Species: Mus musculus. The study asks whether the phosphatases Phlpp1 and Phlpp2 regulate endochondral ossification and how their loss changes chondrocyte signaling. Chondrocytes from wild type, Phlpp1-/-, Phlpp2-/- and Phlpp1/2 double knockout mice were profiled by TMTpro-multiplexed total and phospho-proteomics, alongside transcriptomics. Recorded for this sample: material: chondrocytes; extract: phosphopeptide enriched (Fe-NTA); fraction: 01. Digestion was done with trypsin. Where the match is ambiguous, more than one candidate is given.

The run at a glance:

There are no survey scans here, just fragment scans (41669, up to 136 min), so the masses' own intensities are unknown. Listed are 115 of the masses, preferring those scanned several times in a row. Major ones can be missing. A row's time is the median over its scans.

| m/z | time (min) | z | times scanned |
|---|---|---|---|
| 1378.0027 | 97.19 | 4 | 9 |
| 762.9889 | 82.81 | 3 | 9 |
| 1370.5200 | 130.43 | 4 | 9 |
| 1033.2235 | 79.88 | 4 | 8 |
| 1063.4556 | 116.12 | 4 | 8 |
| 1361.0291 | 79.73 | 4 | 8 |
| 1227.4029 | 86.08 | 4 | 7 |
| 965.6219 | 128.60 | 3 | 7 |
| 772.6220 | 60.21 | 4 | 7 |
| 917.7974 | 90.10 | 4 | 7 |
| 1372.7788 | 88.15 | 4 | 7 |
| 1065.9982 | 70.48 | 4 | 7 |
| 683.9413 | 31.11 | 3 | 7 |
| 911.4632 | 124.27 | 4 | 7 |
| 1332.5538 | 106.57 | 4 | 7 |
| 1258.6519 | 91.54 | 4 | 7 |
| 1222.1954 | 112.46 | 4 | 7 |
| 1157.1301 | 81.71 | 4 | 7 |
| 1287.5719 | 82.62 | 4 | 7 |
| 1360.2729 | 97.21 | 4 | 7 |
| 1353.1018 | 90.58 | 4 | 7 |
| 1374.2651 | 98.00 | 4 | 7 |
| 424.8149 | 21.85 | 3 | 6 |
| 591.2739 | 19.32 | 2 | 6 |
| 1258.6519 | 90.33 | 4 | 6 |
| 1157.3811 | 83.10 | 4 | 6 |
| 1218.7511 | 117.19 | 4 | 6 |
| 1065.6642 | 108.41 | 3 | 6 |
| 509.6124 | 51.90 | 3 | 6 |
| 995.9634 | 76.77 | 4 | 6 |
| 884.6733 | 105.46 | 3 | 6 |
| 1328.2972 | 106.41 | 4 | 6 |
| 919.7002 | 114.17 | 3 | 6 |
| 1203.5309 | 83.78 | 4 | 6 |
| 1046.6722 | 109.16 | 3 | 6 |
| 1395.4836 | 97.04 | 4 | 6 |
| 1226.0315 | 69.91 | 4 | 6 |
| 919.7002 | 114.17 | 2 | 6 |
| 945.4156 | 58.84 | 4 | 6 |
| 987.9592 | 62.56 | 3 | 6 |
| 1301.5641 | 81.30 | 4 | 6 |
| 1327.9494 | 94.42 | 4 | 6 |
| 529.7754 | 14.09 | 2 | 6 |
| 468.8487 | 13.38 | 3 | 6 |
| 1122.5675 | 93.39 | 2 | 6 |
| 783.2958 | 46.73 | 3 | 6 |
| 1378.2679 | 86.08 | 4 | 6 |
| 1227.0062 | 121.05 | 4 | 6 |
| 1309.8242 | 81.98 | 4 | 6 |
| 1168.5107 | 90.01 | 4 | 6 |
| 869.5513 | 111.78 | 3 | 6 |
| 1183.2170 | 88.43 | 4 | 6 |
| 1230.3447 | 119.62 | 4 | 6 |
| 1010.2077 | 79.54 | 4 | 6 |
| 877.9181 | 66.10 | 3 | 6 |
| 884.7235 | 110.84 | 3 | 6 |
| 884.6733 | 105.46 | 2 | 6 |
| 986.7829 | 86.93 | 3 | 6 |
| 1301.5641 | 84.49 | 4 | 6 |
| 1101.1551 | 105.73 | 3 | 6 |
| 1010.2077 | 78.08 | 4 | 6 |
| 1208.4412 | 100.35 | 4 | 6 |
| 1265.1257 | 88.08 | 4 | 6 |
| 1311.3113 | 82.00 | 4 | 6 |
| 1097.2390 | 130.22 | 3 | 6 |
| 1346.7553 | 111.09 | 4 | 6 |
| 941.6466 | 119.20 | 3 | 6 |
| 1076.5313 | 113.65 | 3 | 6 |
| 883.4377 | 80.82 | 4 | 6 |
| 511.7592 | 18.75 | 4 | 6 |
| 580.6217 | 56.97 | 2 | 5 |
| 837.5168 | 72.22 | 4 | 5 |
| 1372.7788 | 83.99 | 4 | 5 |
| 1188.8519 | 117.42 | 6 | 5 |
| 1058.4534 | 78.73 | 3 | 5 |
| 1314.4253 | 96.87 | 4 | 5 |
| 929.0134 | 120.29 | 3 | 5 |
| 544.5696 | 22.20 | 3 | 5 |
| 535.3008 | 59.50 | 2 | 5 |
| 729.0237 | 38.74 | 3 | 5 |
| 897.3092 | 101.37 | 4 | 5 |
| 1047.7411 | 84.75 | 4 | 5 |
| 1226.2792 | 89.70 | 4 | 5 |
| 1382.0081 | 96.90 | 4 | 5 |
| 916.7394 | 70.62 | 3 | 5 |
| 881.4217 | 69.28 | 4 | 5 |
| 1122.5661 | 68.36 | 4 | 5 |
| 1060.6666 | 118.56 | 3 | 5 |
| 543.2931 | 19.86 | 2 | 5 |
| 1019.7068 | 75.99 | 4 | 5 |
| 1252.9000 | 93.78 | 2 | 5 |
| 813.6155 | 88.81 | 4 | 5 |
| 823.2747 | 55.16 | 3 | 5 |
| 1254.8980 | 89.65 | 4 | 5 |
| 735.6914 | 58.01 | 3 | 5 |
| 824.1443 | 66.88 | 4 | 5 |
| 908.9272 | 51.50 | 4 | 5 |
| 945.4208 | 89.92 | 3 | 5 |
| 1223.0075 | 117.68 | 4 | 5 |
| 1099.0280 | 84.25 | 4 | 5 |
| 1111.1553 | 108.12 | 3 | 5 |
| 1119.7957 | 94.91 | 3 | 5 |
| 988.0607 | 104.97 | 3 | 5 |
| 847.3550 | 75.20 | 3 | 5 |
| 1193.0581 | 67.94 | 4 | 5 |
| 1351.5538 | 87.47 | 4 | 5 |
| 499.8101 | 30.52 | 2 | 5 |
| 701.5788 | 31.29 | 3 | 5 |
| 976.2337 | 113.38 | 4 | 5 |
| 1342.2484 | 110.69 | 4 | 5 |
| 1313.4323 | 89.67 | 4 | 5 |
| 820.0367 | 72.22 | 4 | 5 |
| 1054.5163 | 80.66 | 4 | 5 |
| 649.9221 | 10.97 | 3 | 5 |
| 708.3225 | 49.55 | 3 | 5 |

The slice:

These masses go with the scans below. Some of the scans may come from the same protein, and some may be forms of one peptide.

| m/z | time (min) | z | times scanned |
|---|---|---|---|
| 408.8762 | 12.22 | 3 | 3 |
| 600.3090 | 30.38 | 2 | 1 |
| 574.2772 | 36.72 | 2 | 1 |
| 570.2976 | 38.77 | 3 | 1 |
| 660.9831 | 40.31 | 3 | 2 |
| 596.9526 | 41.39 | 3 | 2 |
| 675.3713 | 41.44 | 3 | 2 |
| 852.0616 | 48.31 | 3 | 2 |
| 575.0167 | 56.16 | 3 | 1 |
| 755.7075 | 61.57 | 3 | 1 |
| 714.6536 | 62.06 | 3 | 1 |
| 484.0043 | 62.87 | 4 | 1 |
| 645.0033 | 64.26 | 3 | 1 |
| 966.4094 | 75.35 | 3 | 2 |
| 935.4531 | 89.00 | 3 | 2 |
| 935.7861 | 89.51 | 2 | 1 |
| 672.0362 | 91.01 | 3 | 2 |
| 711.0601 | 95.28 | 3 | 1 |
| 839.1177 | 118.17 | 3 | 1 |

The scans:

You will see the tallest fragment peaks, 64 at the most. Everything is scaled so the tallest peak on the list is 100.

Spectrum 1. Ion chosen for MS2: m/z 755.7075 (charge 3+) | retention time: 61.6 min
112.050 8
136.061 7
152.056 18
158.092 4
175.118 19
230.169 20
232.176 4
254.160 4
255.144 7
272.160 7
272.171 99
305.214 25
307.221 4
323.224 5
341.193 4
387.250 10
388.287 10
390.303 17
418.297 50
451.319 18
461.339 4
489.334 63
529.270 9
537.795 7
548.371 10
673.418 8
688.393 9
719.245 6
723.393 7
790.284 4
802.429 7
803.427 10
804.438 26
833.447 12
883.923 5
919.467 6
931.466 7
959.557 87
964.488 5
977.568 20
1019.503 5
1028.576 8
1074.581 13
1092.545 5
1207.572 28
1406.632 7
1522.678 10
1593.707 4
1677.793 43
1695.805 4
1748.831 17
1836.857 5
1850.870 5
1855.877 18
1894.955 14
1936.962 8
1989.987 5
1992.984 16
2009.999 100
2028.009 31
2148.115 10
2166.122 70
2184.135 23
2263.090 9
Ranked matches: {"[TMTpro]-LAPSC[Carbamidomethyl]MQN[Deamidated]GEK[TMTpro]S[Phospho]PR via the M+1 peak": "90%"}
Marked peaks:
- y1-NH3, 158.092
- y1, 175.118
- y2-H2O, 254.160
- y2-NH3, 255.144
- y2, 272.171
- intact tag, 305.214
- y3-H3PO4, 341.193
- y4-H3PO4²⁺, 387.250
- a1, 390.303
- b1, 418.297
- a2, 461.339
- b2, 489.334
- y6²⁺, 529.270
- y7-H3PO4²⁺, 537.795
- b4, 673.418
- internal-PSC[Carbamidomethyl]MQN[Deamidated], 719.245
- b5, 833.447
- y6-H3PO4, 959.557
- b6, 964.488
- y7-H3PO4, 1074.581
- b7, 1092.545
- b8, 1207.572
- y12-H3PO4, 1677.793
- y13-H3PO4, 1748.831
- b12-H3PO4, 1894.955

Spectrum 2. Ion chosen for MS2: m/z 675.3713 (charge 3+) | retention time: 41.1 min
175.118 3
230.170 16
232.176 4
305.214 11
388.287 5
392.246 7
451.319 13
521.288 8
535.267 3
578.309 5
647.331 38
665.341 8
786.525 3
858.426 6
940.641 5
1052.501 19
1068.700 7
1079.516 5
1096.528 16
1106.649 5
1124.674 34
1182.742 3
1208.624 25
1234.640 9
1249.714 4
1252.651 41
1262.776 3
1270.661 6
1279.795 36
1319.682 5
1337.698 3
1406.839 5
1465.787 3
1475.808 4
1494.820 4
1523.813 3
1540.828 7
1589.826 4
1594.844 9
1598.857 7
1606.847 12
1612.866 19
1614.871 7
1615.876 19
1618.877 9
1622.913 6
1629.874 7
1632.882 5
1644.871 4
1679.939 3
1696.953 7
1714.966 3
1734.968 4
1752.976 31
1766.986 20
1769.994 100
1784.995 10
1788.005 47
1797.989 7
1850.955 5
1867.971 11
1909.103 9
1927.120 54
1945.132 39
Ranked matches: {"[TMTpro]-SEGS[Phospho]PNQGK[TMTpro]K[TMTpro]": "99%"}
Marked peaks:
- intact tag, 305.214
- b1, 392.246
- y1, 451.319
- b2, 521.288
- b3, 578.309
- b4-H3PO4, 647.331
- b6-H3PO4, 858.426
- y3, 940.641
- y4, 1068.700
- y5, 1182.742
- y6-NH3, 1262.776
- y6, 1279.795
- b9-H3PO4, 1475.808

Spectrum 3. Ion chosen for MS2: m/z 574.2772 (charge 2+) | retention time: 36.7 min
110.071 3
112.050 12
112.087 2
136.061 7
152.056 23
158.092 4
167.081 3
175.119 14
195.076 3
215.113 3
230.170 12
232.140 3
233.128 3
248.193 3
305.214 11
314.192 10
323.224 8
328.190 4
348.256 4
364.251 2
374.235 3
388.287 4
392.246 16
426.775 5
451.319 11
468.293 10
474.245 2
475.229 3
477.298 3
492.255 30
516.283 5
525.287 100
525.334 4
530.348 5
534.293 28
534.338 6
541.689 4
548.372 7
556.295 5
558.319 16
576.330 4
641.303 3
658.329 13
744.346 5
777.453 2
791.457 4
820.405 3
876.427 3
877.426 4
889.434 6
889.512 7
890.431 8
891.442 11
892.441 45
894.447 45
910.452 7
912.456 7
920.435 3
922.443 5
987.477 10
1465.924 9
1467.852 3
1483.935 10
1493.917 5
Ranked matches: {"[TMTpro]-SPS[Phospho]PYGR": "75%", "other": "25%"}
Marked peaks:
- imm(R-NH3), 112.087
- y1-NH3, 158.092
- y1, 175.119
- y2-NH3, 215.113
- y2, 232.140
- intact tag, 305.214
- a1, 364.251
- b1, 392.246
- y4-H2O, 474.245
- y4-NH3, 475.229
- y4, 492.255
- parent-H3PO4²⁺, 525.287
- b3-H3PO4, 558.319
- y6-H3PO4, 658.329

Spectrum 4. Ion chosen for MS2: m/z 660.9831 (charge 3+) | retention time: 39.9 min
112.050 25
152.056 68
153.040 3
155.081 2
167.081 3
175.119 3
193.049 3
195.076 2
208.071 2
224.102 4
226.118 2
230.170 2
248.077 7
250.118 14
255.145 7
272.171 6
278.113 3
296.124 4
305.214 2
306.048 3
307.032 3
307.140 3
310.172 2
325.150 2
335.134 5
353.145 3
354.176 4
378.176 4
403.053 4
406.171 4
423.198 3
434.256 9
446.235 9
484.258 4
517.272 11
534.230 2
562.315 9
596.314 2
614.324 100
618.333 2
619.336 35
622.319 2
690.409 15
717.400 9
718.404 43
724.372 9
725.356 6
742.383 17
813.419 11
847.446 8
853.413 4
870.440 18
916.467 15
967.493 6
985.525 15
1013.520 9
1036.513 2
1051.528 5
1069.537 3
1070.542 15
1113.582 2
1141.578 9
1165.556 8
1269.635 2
Ranked matches: {"[TMTpro]-EQGVES[Phospho]PGAQPASSPR": "99%"}
Marked peaks:
- internal-PG, 155.081
- y1, 175.119
- internal-QP, 226.118
- y2-NH3, 255.145
- y2, 272.171
- intact tag, 305.214
- internal-PGAQ, 354.176
- b1, 434.256
- y4, 446.235
- y5, 517.272
- b2, 562.315
- y6-H2O, 596.314
- y6, 614.324
- b3, 619.336
- a4, 690.409
- b4, 718.404
- y7-H2O, 724.372
- y7-NH3, 725.356
- y7, 742.383
- y8, 813.419
- b5, 847.446
- y9-NH3, 853.413
- y9, 870.440
- b6-H3PO4, 916.467
- y10, 967.493
- b7-H3PO4, 1013.520
- y11-H3PO4, 1036.513
- b8-H3PO4, 1070.542
- b9-H3PO4, 1141.578
- y12-H3PO4, 1165.556
- b10-H3PO4, 1269.635

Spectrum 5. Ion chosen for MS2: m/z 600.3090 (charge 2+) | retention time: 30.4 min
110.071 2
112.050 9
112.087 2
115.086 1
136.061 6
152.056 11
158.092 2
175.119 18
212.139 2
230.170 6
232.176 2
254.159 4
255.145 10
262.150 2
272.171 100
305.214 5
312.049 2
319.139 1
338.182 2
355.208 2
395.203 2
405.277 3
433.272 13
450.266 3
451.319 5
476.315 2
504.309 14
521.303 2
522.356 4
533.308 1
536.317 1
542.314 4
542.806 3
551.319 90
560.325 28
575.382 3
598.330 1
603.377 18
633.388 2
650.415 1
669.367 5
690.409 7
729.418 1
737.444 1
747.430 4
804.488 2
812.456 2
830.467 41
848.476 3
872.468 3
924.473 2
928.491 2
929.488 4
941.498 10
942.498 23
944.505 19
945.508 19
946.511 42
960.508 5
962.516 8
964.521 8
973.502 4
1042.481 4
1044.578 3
Ranked matches: {"[TMTpro]-QAVSGT[Phospho]PR": "99%"}
Marked peaks:
- imm(R-NH3), 112.087
- y1-NH3, 158.092
- y1, 175.119
- y2-H2O, 254.159
- y2-NH3, 255.145
- y2, 272.171
- intact tag, 305.214
- y3-H3PO4, 355.208
- a1, 405.277
- b1, 433.272
- a2, 476.315
- b2, 504.309
- parent-H3PO4²⁺, 551.319
- a3, 575.382
- y6-H3PO4, 598.330
- b3, 603.377
- y7-H3PO4, 669.367
- b4, 690.409
- b5-H2O, 729.418
- b5, 747.430
- b6-H3PO4, 830.467

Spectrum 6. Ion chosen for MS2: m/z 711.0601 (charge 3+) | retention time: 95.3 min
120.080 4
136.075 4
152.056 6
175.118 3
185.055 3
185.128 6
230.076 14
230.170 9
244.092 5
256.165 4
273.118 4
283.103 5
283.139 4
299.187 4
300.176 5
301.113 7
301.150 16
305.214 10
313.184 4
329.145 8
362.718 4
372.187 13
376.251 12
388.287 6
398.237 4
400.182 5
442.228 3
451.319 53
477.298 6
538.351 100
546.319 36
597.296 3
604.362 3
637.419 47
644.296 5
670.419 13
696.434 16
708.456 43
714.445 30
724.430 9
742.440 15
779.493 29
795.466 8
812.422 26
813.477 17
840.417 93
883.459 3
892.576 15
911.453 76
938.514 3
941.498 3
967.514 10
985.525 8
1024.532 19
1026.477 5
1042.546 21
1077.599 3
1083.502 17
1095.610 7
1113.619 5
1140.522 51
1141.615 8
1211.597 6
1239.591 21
Ranked matches: no reliable match

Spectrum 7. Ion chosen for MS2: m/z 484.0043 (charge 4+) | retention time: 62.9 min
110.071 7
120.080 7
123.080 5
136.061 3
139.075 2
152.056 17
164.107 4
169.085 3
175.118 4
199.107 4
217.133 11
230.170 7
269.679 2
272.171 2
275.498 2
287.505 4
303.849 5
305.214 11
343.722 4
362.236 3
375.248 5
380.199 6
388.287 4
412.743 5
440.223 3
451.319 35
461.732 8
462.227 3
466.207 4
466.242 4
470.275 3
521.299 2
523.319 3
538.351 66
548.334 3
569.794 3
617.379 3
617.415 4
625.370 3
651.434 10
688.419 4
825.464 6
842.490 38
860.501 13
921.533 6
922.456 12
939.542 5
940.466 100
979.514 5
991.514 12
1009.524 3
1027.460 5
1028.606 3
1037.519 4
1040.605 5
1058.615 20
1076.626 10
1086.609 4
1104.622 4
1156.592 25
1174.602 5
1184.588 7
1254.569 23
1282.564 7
Ranked matches: {"[TMTpro]-RRS[Phospho]SS[Phospho]PFLSK[TMTpro]": "70%", "[TMTpro]-RRS[Phospho]S[Phospho]SPFLSK[TMTpro]": "20%", "[TMTpro]-RRSS[Phospho]S[Phospho]PFLSK[TMTpro]": "5%"}
Marked peaks (best match):
- imm(F), 120.080
- y2²⁺, 269.679
- intact tag, 305.214
- b3-H3PO4²⁺, 343.722
- y1, 451.319
- y2, 538.351
- b2, 617.415
- y3, 651.434
- b5-H3PO4, 940.466
- b6-H3PO4, 1037.519
- b7-H3PO4, 1184.588
- a7, 1254.569
- b7, 1282.564

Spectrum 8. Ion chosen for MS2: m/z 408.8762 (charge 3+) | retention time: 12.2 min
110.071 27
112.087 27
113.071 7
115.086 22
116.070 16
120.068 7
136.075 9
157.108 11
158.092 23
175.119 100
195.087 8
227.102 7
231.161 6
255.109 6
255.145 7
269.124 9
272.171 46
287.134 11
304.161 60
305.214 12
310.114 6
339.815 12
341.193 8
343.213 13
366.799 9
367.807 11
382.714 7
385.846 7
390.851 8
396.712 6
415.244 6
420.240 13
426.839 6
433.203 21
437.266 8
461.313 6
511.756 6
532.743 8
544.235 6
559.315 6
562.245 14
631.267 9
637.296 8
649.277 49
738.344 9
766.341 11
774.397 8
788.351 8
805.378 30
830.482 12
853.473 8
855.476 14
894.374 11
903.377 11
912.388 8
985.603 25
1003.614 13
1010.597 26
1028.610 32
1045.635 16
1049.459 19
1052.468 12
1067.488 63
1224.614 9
Ranked matches: {"[TMTpro]-DRSEEER": "99%"}
Marked peaks:
- imm(R-NH3), 112.087
- y1-H2O, 157.108
- y1-NH3, 158.092
- y1, 175.119
- y2-NH3, 287.134
- y2, 304.161
- intact tag, 305.214
- b4²⁺, 396.712
- b1, 420.240
- y3, 433.203
- y4-H2O, 544.235
- b2-NH3, 559.315
- y4, 562.245
- y5-H2O, 631.267
- y5, 649.277
- y6-NH3, 788.351
- y6, 805.378
- parent, 1224.614

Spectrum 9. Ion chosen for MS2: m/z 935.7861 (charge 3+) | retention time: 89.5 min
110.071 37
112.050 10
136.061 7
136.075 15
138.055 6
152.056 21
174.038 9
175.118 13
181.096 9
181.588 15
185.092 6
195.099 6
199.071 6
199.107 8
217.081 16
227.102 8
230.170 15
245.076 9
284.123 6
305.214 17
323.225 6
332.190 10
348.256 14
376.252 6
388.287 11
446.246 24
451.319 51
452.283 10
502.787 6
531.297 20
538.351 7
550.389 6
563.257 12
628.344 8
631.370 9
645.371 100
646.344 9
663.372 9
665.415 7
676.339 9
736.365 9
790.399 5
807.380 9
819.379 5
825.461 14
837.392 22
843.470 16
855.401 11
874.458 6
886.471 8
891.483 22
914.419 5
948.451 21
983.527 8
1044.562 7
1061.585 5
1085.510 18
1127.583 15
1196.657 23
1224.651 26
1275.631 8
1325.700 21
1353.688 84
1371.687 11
Ranked matches: {"[TMTpro]-RSDLDLGYEPEGSAS[Phospho]PTPPYLR via the M+1 peak": "90%"}
Marked peaks:
- imm(Y), 136.075
- y1, 175.118
- internal-PT-H2O, 181.096
- internal-PT, 199.107
- internal-EP, 227.102
- internal-PEG, 284.123
- intact tag, 305.214
- b3²⁺, 332.190
- b5²⁺, 446.246
- b6²⁺, 502.787
- b7²⁺, 531.297
- y5-NH3, 628.344
- y5, 645.371
- b3-NH3, 646.344
- b3, 663.372
- b11²⁺, 790.399
- y7-H2O, 825.461
- y7, 843.470
- b5-NH3, 874.458
- b5, 891.483
- y9-H3PO4, 983.527
- b7-NH3, 1044.562
- b7, 1061.585
- y11-H3PO4, 1127.583
- a8, 1196.657
- b8, 1224.651
- a9, 1325.700
- b9, 1353.688

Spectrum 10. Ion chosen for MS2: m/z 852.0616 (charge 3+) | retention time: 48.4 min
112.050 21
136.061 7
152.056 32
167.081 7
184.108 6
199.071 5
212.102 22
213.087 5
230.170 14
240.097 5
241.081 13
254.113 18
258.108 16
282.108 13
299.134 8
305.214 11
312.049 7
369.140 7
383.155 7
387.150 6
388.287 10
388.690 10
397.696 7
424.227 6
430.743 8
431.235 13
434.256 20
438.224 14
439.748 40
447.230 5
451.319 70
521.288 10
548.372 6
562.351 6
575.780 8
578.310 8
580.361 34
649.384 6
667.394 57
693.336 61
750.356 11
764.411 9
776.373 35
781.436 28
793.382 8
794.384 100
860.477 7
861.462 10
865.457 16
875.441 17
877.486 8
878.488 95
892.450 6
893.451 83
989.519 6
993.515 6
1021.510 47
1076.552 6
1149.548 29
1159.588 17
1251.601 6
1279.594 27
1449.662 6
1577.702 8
Ranked matches: {"[TMTpro]-ESGDTVQEETS[Phospho]EPNSEK[TMTpro]": "90%", "[TMTpro]-ESGDTVQEET[Phospho]SEPNSEK[TMTpro]": "10%"}
Marked peaks (best match):
- internal-PN-CO, 184.108
- internal-PN, 212.102
- internal-QE-H2O, 240.097
- internal-QE, 258.108
- internal-PNS, 299.134
- intact tag, 305.214
- internal-QEE-H2O, 369.140
- internal-QEE, 387.150
- y5-H2O²⁺, 430.743
- y5-NH3²⁺, 431.235
- b1, 434.256
- y5²⁺, 439.748
- y1, 451.319
- b2, 521.288
- y2-H2O, 562.351
- b3, 578.310
- y2, 580.361
- y3-H2O, 649.384
- y3, 667.394
- b4, 693.336
- y4-NH3, 764.411
- b5-H2O, 776.373
- y4, 781.436
- b5, 794.384
- y5-H2O, 860.477
- y5-NH3, 861.462
- a6, 865.457
- b6-H2O, 875.441
- y5, 878.488
- b6, 893.451
- y6-H2O, 989.519
- a7, 993.515
- b7, 1021.510
- y7-H3PO4, 1076.552
- a9, 1251.601
- b9, 1279.594
- b11-H3PO4, 1449.662

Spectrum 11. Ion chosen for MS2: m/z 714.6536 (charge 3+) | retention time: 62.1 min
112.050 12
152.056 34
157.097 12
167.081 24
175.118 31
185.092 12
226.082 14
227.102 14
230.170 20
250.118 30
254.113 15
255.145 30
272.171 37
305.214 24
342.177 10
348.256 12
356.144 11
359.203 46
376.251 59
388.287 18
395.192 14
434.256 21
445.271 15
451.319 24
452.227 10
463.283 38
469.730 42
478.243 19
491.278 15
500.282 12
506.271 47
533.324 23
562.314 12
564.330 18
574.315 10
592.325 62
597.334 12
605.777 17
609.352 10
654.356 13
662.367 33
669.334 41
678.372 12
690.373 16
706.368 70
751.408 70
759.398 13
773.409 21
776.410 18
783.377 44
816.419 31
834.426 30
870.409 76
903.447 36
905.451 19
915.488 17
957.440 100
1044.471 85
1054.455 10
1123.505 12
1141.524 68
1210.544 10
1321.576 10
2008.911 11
Ranked matches: {"[TMTpro]-ASENQS[Phospho]PSSSNYFSPR": "99%"}
Marked peaks:
- internal-PS-CO, 157.097
- internal-PS-H2O, 167.081
- y1, 175.118
- internal-PS, 185.092
- y2-NH3, 255.145
- y2, 272.171
- intact tag, 305.214
- y3-NH3, 342.177
- a1, 348.256
- y3, 359.203
- b1, 376.251
- b2-H2O, 445.271
- b2, 463.283
- y4, 506.271
- a3, 564.330
- b3-H2O, 574.315
- b3, 592.325
- y11-H3PO4²⁺, 605.777
- y5, 669.334
- a4, 678.372
- b4, 706.368
- y6, 783.377
- b5-H2O, 816.419
- b5, 834.426
- y7, 870.409
- b6-H3PO4, 903.447
- y8, 957.440
- y9, 1044.471
- y10-H2O, 1123.505
- y10, 1141.524
- y11-H3PO4, 1210.544

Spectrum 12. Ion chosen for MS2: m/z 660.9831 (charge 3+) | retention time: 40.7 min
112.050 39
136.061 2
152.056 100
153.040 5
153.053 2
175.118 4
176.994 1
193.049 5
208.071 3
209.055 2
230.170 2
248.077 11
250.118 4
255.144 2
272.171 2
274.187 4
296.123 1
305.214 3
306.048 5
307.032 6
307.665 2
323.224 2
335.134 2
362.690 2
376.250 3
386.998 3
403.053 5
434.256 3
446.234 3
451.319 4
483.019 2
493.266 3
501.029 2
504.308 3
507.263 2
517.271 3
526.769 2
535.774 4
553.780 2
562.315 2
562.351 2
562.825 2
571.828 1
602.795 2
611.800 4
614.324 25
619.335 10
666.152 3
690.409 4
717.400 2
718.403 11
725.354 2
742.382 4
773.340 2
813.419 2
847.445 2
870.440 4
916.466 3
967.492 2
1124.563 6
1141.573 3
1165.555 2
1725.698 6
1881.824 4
Same precursor as scan 4. The peaks in common include that scan's y2, y4, y5, y6, y7, y8, y9 and y10.
Ranked matches: {"[TMTpro]-EQGVES[Phospho]PGAQPASSPR": "99%"}
Marked peaks:
- y1, 175.118
- y2-NH3, 255.144
- y2, 272.171
- intact tag, 305.214
- y6²⁺, 307.665
- y7-H2O²⁺, 362.690
- b1, 434.256
- y4, 446.234
- y5, 517.271
- b2, 562.315
- y6, 614.324
- b3, 619.335
- a4, 690.409
- b4, 718.403
- y7-NH3, 725.354
- y7, 742.382
- y8, 813.419
- b5, 847.445
- y9, 870.440
- b6-H3PO4, 916.466
- y10, 967.492
- b9-H3PO4, 1141.573
- y12-H3PO4, 1165.555

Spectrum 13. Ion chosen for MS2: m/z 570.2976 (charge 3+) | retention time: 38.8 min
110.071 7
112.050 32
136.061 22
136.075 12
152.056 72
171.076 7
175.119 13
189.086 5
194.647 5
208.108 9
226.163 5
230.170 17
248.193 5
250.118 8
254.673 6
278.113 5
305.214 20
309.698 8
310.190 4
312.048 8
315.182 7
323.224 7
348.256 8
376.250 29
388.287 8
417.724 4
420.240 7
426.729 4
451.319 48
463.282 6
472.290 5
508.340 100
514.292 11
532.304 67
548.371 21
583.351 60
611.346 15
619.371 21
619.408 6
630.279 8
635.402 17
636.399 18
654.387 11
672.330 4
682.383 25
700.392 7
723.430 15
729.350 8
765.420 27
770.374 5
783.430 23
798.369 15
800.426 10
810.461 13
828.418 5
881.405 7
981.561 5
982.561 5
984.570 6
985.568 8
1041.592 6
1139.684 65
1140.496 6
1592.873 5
Ranked matches: {"[TMTpro]-ASS[Phospho]PATSSQGK[TMTpro]": "98%"}
Marked peaks:
- y1²⁺, 226.163
- y2²⁺, 254.673
- intact tag, 305.214
- y3-NH3²⁺, 310.190
- a1, 348.256
- b1, 376.250
- y1, 451.319
- b2, 463.282
- y2, 508.340
- b3-H3PO4, 532.304
- y3-NH3, 619.371
- b3, 630.279
- y3, 636.399
- b5-H3PO4, 700.392
- y4, 723.430
- a5, 770.374
- b5, 798.369
- y5, 810.461
- b6-H2O, 881.405

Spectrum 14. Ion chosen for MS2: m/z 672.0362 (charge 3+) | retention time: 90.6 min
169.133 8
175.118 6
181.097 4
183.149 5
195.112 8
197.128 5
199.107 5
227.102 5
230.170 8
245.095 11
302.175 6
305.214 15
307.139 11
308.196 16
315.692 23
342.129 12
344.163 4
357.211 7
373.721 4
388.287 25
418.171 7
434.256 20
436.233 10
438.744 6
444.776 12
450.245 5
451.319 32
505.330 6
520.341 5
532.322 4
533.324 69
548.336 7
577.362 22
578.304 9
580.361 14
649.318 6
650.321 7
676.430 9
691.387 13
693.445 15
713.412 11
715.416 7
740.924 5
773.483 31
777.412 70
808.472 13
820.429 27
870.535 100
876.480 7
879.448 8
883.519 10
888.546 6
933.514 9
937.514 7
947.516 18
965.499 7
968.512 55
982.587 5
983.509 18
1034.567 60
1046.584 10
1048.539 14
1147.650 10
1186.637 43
Ranked matches: {"[TMTpro]-EVPM[Oxidation]VAVPPVGS[Phospho]K[TMTpro]": "99%"}
Marked peaks:
- internal-VP-CO, 169.133
- internal-PP, 195.112
- internal-VP, 197.128
- internal-PM[Oxidation], 245.095
- intact tag, 305.214
- internal-VPM[Oxidation], 344.163
- b1, 434.256
- y5²⁺, 436.233
- y1, 451.319
- a2, 505.330
- y2-H3PO4, 520.341
- b2, 533.324
- y3-H3PO4, 577.362
- y4-H3PO4, 676.430
- b4-CH4SO, 713.412
- y5-H3PO4, 773.483
- b4, 777.412
- y6-H3PO4, 870.535
- b5, 876.480
- b6-CH4SO, 883.519
- b6, 947.516
- y6, 968.512
- b7-CH4SO, 982.587
- b7, 1046.584

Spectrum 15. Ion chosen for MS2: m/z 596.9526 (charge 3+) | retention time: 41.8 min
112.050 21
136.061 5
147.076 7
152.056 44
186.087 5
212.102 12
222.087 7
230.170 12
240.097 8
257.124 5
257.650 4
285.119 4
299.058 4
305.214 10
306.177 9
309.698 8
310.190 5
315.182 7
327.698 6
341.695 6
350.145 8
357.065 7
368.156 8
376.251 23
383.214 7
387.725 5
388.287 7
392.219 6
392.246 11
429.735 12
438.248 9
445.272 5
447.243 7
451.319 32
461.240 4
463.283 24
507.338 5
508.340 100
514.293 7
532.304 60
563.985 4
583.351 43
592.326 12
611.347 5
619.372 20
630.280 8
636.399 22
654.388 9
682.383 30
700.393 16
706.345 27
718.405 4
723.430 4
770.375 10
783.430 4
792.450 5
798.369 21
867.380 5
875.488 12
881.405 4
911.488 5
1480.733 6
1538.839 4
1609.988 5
Against scan 13, the neutral mass is about 79.96 Da heavier. Shared peaks include that scan's b1, b2, b3, b5, y1, y2, y3 and y4.
Ranked matches: {"[TMTpro]-ASS[Phospho]PATS[Phospho]SQGK[TMTpro]": "75%", "[TMTpro]-ASS[Phospho]PAT[Phospho]SSQGK[TMTpro]": "20%", "[TMTpro]-ASS[Phospho]PATSS[Phospho]QGK[TMTpro]": "5%"}
Marked peaks (best match):
- internal-QG, 186.087
- intact tag, 305.214
- y3-NH3²⁺, 310.190
- b1, 376.251
- b2-H2O, 445.272
- y1, 451.319
- b2, 463.283
- y2, 508.340
- b3-H3PO4, 532.304
- y3-NH3, 619.372
- b3, 630.280
- y3, 636.399
- b5-H3PO4, 700.393
- y4, 723.430
- a5, 770.375
- y5-H3PO4, 792.450
- b5, 798.369
- b6-H2O, 881.405

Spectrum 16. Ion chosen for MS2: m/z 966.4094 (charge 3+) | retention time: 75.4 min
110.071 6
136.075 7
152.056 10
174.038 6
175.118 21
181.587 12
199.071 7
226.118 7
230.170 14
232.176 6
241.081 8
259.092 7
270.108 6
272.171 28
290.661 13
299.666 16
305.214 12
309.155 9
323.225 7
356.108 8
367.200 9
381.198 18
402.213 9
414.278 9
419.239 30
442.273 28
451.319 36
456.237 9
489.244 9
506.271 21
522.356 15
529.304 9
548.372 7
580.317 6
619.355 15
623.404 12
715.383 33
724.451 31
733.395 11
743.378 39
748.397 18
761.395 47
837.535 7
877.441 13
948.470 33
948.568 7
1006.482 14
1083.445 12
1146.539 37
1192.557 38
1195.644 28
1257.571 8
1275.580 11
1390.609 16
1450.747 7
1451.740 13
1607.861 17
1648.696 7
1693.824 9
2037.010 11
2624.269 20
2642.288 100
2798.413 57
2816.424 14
Ranked matches: {"[TMTpro]-HSS[Phospho]YPAGTEEDEGM[Oxidation]EEELSPFR": "95%"}
Marked peaks:
- imm(H), 110.071
- imm(Y), 136.075
- y1, 175.118
- internal-PAG, 226.118
- b3-H3PO4²⁺, 299.666
- intact tag, 305.214
- b4-H3PO4²⁺, 381.198
- y3-NH3, 402.213
- a1, 414.278
- y3, 419.239
- b1, 442.273
- y4-NH3, 489.244
- y4, 506.271
- b2, 529.304
- y5, 619.355
- y6, 748.397
- b4-H3PO4, 761.395
- y7, 877.441
- y8, 1006.482
- y10-CH4SO, 1146.539
- y11-CH4SO, 1275.580
- y12-CH4SO, 1390.609
- y14-CH4SO, 1648.696

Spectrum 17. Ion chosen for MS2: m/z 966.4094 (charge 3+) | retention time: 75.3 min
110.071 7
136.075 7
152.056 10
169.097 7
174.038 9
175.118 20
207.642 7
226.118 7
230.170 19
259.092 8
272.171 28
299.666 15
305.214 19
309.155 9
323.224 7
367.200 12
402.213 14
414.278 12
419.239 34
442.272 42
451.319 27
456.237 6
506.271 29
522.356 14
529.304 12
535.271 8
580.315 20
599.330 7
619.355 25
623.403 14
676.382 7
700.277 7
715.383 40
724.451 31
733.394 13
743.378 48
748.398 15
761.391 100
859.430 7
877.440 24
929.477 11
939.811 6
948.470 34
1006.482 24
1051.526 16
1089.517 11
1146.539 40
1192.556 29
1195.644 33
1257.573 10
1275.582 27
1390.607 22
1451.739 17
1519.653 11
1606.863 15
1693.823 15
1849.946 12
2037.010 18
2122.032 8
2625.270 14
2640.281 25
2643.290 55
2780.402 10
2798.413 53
Same precursor as scan 16 and at about the same time. The peaks in common include scan 16's b2, y1, y3, y4, y5, y6, y7 and y8.
Ranked matches: {"[TMTpro]-HSS[Phospho]YPAGTEEDEGM[Oxidation]EEELSPFR": "95%"}
Marked peaks:
- imm(H), 110.071
- imm(Y), 136.075
- y1, 175.118
- internal-PAG, 226.118
- b3-H3PO4²⁺, 299.666
- intact tag, 305.214
- y3-NH3, 402.213
- a1, 414.278
- y3, 419.239
- b1, 442.272
- y4, 506.271
- b2, 529.304
- y5, 619.355
- y6, 748.398
- b4-H3PO4, 761.391
- y7-H2O, 859.430
- y7, 877.440
- b6-H3PO4, 929.477
- y8, 1006.482
- y9-CH4SO, 1089.517
- y10-CH4SO, 1146.539
- y11-CH4SO, 1275.582
- y12-CH4SO, 1390.607
- y13-CH4SO, 1519.653

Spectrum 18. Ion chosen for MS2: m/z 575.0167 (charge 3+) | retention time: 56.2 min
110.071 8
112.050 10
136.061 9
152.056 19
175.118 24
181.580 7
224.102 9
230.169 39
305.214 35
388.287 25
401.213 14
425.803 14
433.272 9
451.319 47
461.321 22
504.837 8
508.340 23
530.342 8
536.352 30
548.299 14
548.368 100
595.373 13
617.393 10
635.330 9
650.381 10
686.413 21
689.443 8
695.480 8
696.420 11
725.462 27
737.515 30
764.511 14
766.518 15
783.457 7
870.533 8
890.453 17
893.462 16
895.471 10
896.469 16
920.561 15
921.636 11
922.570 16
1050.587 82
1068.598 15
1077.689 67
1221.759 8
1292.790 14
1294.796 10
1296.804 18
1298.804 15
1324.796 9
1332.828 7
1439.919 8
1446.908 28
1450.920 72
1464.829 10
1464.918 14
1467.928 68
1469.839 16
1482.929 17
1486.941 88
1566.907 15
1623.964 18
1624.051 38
Ranked matches: {"[TMTpro]-K[TMTpro]LASS[Phospho]PK[TMTpro]": "98%"}
Marked peaks:
- intact tag, 305.214
- b2²⁺, 425.803
- y1, 451.319
- b3²⁺, 461.321
- b4²⁺, 504.837
- y2, 548.368
- y3-H3PO4, 617.393
- b1, 737.515
- b3, 921.636
- b5-H3PO4, 1077.689

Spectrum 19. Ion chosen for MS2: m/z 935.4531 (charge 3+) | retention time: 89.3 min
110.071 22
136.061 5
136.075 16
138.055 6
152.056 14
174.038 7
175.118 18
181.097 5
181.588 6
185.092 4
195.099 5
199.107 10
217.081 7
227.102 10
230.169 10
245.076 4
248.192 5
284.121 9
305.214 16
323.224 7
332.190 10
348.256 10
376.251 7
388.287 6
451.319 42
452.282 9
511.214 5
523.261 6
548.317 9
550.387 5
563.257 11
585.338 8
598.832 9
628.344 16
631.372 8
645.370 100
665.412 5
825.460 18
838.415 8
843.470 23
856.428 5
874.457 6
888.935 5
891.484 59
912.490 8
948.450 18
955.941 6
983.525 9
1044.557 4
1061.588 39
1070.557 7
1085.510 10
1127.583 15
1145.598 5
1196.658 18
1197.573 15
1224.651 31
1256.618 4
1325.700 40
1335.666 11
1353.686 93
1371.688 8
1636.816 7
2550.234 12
Ranked matches: {"[TMTpro]-RSDLDLGYEPEGSAS[Phospho]PTPPYLR": "90%", "[TMTpro]-RSDLDLGYEPEGS[Phospho]ASPTPPYLR": "5%"}
Marked peaks (best match):
- imm(Y), 136.075
- y1, 175.118
- internal-PT-H2O, 181.097
- internal-PT, 199.107
- internal-EP, 227.102
- internal-PEG, 284.121
- intact tag, 305.214
- b3²⁺, 332.190
- y4, 548.317
- y5-NH3, 628.344
- y5, 645.370
- y7-H2O, 825.460
- y7, 843.470
- b5-NH3, 874.457
- b14-H2O²⁺, 888.935
- b5, 891.484
- y8-H3PO4, 912.490
- y9-H3PO4, 983.525
- b7-NH3, 1044.557
- b7, 1061.588
- y10-H3PO4, 1070.557
- y11-H3PO4, 1127.583
- a8, 1196.658
- b8, 1224.651
- y12-H3PO4, 1256.618
- a9, 1325.700
- b9, 1353.686
- b12, 1636.816

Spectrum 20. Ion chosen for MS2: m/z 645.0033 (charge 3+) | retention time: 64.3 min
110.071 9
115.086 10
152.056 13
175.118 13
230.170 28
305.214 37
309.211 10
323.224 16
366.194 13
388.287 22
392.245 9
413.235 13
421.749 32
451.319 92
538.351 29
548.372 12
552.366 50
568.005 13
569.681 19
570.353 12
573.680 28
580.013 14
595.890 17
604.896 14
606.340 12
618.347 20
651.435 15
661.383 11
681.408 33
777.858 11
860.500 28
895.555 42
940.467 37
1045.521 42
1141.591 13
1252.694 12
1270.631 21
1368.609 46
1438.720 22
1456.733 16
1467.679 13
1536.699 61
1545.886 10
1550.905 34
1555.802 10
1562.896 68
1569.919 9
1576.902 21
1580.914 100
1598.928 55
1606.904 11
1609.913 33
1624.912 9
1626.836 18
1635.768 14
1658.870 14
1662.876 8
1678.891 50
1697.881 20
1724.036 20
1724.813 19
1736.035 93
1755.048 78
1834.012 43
Ranked matches: {"[TMTpro]-RRSS[Phospho]S[Phospho]PFLSK[TMTpro]": "55%", "[TMTpro]-RRS[Phospho]SS[Phospho]PFLSK[TMTpro]": "40%"}
Marked peaks (best match):
- intact tag, 305.214
- b2²⁺, 309.211
- y1, 451.319
- y2, 538.351
- y3, 651.435
- y5, 895.555
- b5-H3PO4, 940.467
- y6-NH3, 1045.521

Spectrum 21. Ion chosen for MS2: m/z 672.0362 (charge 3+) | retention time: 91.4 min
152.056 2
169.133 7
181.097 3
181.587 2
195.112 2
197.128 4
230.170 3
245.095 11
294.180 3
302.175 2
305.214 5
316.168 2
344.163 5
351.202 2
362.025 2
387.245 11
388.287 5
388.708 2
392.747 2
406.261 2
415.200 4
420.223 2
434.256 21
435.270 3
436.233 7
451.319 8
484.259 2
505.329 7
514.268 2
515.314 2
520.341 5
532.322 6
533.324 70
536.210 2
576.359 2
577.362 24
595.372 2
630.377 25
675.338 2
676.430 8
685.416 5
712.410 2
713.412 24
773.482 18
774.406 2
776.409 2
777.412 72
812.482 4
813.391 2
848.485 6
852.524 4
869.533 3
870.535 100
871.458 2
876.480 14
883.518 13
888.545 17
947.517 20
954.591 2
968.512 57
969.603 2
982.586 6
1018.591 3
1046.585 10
Same precursor as scan 14. Shared peaks include scan 14's b2, b4, b5, b6, b7, y1, y5²⁺ and y6.
Ranked matches: {"[TMTpro]-EVPM[Oxidation]VAVPPVGS[Phospho]K[TMTpro]": "99%"}
Marked peaks:
- internal-VP-CO, 169.133
- internal-PP, 195.112
- internal-VP, 197.128
- internal-PM[Oxidation], 245.095
- internal-VPP, 294.180
- intact tag, 305.214
- internal-VPM[Oxidation], 344.163
- internal-PPVG, 351.202
- y5-H3PO4²⁺, 387.245
- a1, 406.261
- internal-PM[Oxidation]VA, 415.200
- b1, 434.256
- y5²⁺, 436.233
- y1, 451.319
- a2, 505.329
- internal-PM[Oxidation]VAV, 514.268
- b2-H2O, 515.314
- y2-H3PO4, 520.341
- b2, 533.324
- y3-H3PO4, 577.362
- b3, 630.377
- y3, 675.338
- y4-H3PO4, 676.430
- b4-CH4SO, 713.412
- y5-H3PO4, 773.482
- y4, 774.406
- b4, 777.412
- b5-CH4SO, 812.482
- a5, 848.485
- y6-H3PO4, 870.535
- y5, 871.458
- b5, 876.480
- b6-CH4SO, 883.518
- b6, 947.517
- y6, 968.512
- y7-H3PO4, 969.603
- b7-CH4SO, 982.586
- a7, 1018.591
- b7, 1046.585

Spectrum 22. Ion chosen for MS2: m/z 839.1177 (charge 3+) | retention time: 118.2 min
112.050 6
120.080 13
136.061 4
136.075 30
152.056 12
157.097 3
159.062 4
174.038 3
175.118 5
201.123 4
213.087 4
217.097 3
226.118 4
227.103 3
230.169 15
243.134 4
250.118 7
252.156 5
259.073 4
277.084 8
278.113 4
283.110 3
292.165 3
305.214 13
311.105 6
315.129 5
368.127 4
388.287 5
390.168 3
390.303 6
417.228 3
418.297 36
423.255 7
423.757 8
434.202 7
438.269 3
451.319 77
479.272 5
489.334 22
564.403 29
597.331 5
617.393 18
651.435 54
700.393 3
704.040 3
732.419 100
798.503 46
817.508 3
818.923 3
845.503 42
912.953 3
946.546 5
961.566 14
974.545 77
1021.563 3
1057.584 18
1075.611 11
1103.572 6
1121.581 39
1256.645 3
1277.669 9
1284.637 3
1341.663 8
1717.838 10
Ranked matches: {"[TMTpro]-IAQDLEM[Oxidation]YGVNYFSIK[TMTpro]": "99%"}
Marked peaks:
- imm(F), 120.080
- imm(Y), 136.075
- internal-GV, 157.097
- internal-SI, 201.123
- internal-LE, 243.134
- internal-NY-CO, 250.118
- internal-EM[Oxidation]-H2O, 259.073
- internal-EM[Oxidation], 277.084
- internal-NY, 278.113
- internal-M[Oxidation]Y-CO, 283.110
- intact tag, 305.214
- internal-M[Oxidation]Y, 311.105
- internal-AQD, 315.129
- internal-M[Oxidation]YG, 368.127
- internal-LEM[Oxidation], 390.168
- a1, 390.303
- b1, 418.297
- internal-YGVN, 434.202
- y1, 451.319
- b2, 489.334
- y2, 564.403
- b3, 617.393
- y3, 651.435
- b4, 732.419
- y4, 798.503
- a5, 817.508
- b5, 845.503
- a6, 946.546
- y5, 961.566
- b6, 974.545
- b7-CH4SO, 1057.584
- y6, 1075.611
- b7-H2O, 1103.572
- b7, 1121.581
- a8, 1256.645
- b9-CH4SO, 1277.669
- b8, 1284.637
- b9, 1341.663
- b12, 1717.838

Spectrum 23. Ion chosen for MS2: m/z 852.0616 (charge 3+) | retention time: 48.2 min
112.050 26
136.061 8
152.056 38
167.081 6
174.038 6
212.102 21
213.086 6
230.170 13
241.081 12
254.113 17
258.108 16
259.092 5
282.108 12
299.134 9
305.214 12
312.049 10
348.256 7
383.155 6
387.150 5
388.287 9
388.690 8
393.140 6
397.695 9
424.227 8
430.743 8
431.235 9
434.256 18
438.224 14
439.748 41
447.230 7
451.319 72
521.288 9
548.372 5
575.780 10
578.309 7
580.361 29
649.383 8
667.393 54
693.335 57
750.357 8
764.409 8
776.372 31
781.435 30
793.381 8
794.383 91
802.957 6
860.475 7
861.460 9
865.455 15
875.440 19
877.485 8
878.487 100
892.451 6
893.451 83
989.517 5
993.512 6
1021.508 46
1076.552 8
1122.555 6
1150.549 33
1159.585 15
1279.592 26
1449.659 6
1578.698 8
Same precursor as scan 10 and at about the same time. The peaks in common include that scan's b7, b9, y1, y2, y3, y4, y5 and y5²⁺.
Ranked matches: {"[TMTpro]-ESGDTVQEETS[Phospho]EPNSEK[TMTpro]": "90%", "[TMTpro]-ESGDTVQEET[Phospho]SEPNSEK[TMTpro]": "10%"}
Marked peaks (best match):
- internal-PN, 212.102
- internal-EE-H2O, 241.081
- internal-QE, 258.108
- internal-EE, 259.092
- internal-PNS, 299.134
- intact tag, 305.214
- internal-QEE, 387.150
- y5-H2O²⁺, 430.743
- y5-NH3²⁺, 431.235
- b1, 434.256
- y5²⁺, 439.748
- y1, 451.319
- b2, 521.288
- b3, 578.309
- y2, 580.361
- y3-H2O, 649.383
- y3, 667.393
- b4, 693.335
- y4-NH3, 764.409
- b5-H2O, 776.372
- y4, 781.435
- b5, 794.383
- y5-H2O, 860.475
- y5-NH3, 861.460
- a6, 865.455
- b6-H2O, 875.440
- y5, 878.487
- b6, 893.451
- y6-H2O, 989.517
- a7, 993.512
- b7, 1021.508
- y7-H3PO4, 1076.552
- a8, 1122.555
- b8, 1150.549
- b9, 1279.592
- b11-H3PO4, 1449.659
- b12-H3PO4, 1578.698

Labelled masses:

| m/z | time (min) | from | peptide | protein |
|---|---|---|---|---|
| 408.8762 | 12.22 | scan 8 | [TMTpro]-DRSEEER | Msn |
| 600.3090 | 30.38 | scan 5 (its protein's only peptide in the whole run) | [TMTpro]-QAVSGT[Phospho]PR | Timeless (rests on one peptide) |
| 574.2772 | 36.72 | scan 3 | [TMTpro]-SPS[Phospho]PYGR (uncertain) | Cdk12, if the peptide is right |
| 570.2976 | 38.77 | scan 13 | [TMTpro]-ASS[Phospho]PATSSQGK[TMTpro] | Rrbp1 |
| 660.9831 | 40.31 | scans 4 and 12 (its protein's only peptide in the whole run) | [TMTpro]-EQGVES[Phospho]PGAQPASSPR | Txlna (rests on one peptide) |
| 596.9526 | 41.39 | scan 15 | [TMTpro]-ASS[Phospho]PATS[Phospho]SQGK[TMTpro] (site uncertain) | Rrbp1 |
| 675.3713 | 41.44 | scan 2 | [TMTpro]-SEGS[Phospho]PNQGK[TMTpro]K[TMTpro] | Rrbp1 |
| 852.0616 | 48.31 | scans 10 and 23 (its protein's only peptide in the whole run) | [TMTpro]-ESGDTVQEETS[Phospho]EPNSEK[TMTpro] (site uncertain) | Pak1ip1 (rests on one peptide) |
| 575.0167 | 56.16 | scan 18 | [TMTpro]-K[TMTpro]LASS[Phospho]PK[TMTpro] | Rrbp1 |
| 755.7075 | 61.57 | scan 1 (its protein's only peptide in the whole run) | [TMTpro]-LAPSC[Carbamidomethyl]MQN[Deamidated]GEK[TMTpro]S[Phospho]PR via the M+1 peak | Timeless (rests on one peptide) |
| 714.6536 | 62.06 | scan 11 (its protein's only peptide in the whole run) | [TMTpro]-ASENQS[Phospho]PSSSNYFSPR | Zbtb22 (rests on one peptide) |
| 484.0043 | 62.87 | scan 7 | [TMTpro]-RRS[Phospho]SS[Phospho]PFLSK[TMTpro] (site uncertain) | Cdk12 |
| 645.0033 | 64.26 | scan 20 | [TMTpro]-RRSS[Phospho]S[Phospho]PFLSK[TMTpro] (site uncertain) | Cdk12 |
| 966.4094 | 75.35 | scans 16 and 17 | [TMTpro]-HSS[Phospho]YPAGTEEDEGM[Oxidation]EEELSPFR | Bad |
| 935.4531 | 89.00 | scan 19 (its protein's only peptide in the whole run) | [TMTpro]-RSDLDLGYEPEGSAS[Phospho]PTPPYLR (site uncertain) | Axin1 (rests on one peptide) |
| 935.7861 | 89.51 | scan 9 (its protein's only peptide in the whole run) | [TMTpro]-RSDLDLGYEPEGSAS[Phospho]PTPPYLR via the M+1 peak | Axin1 (rests on one peptide) |
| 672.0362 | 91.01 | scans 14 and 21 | [TMTpro]-EVPM[Oxidation]VAVPPVGS[Phospho]K[TMTpro] | Rrbp1 |
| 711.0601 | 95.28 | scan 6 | unlabelled | - |
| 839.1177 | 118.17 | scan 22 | [TMTpro]-IAQDLEM[Oxidation]YGVNYFSIK[TMTpro] | Msn |

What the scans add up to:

- Scans 1 and 5: 2 peptides of Protein timeless homolog (Timeless, Q9R1X4). These scans cover residues 946-959 and 1176-1183 of its 1197 residues.
- Scans 2, 13, 14, 15, 18 and 21: 4 peptides of Ribosome-binding protein 1 (Rrbp1, Q99PL5). These scans cover residues 131-137, 176-199 and 763-772 of its 1605 residues.
- Scans 8 and 22: 2 peptides of Moesin (Msn, P26041). These scans cover residues 194-209 and 502-508 of its 577 residues.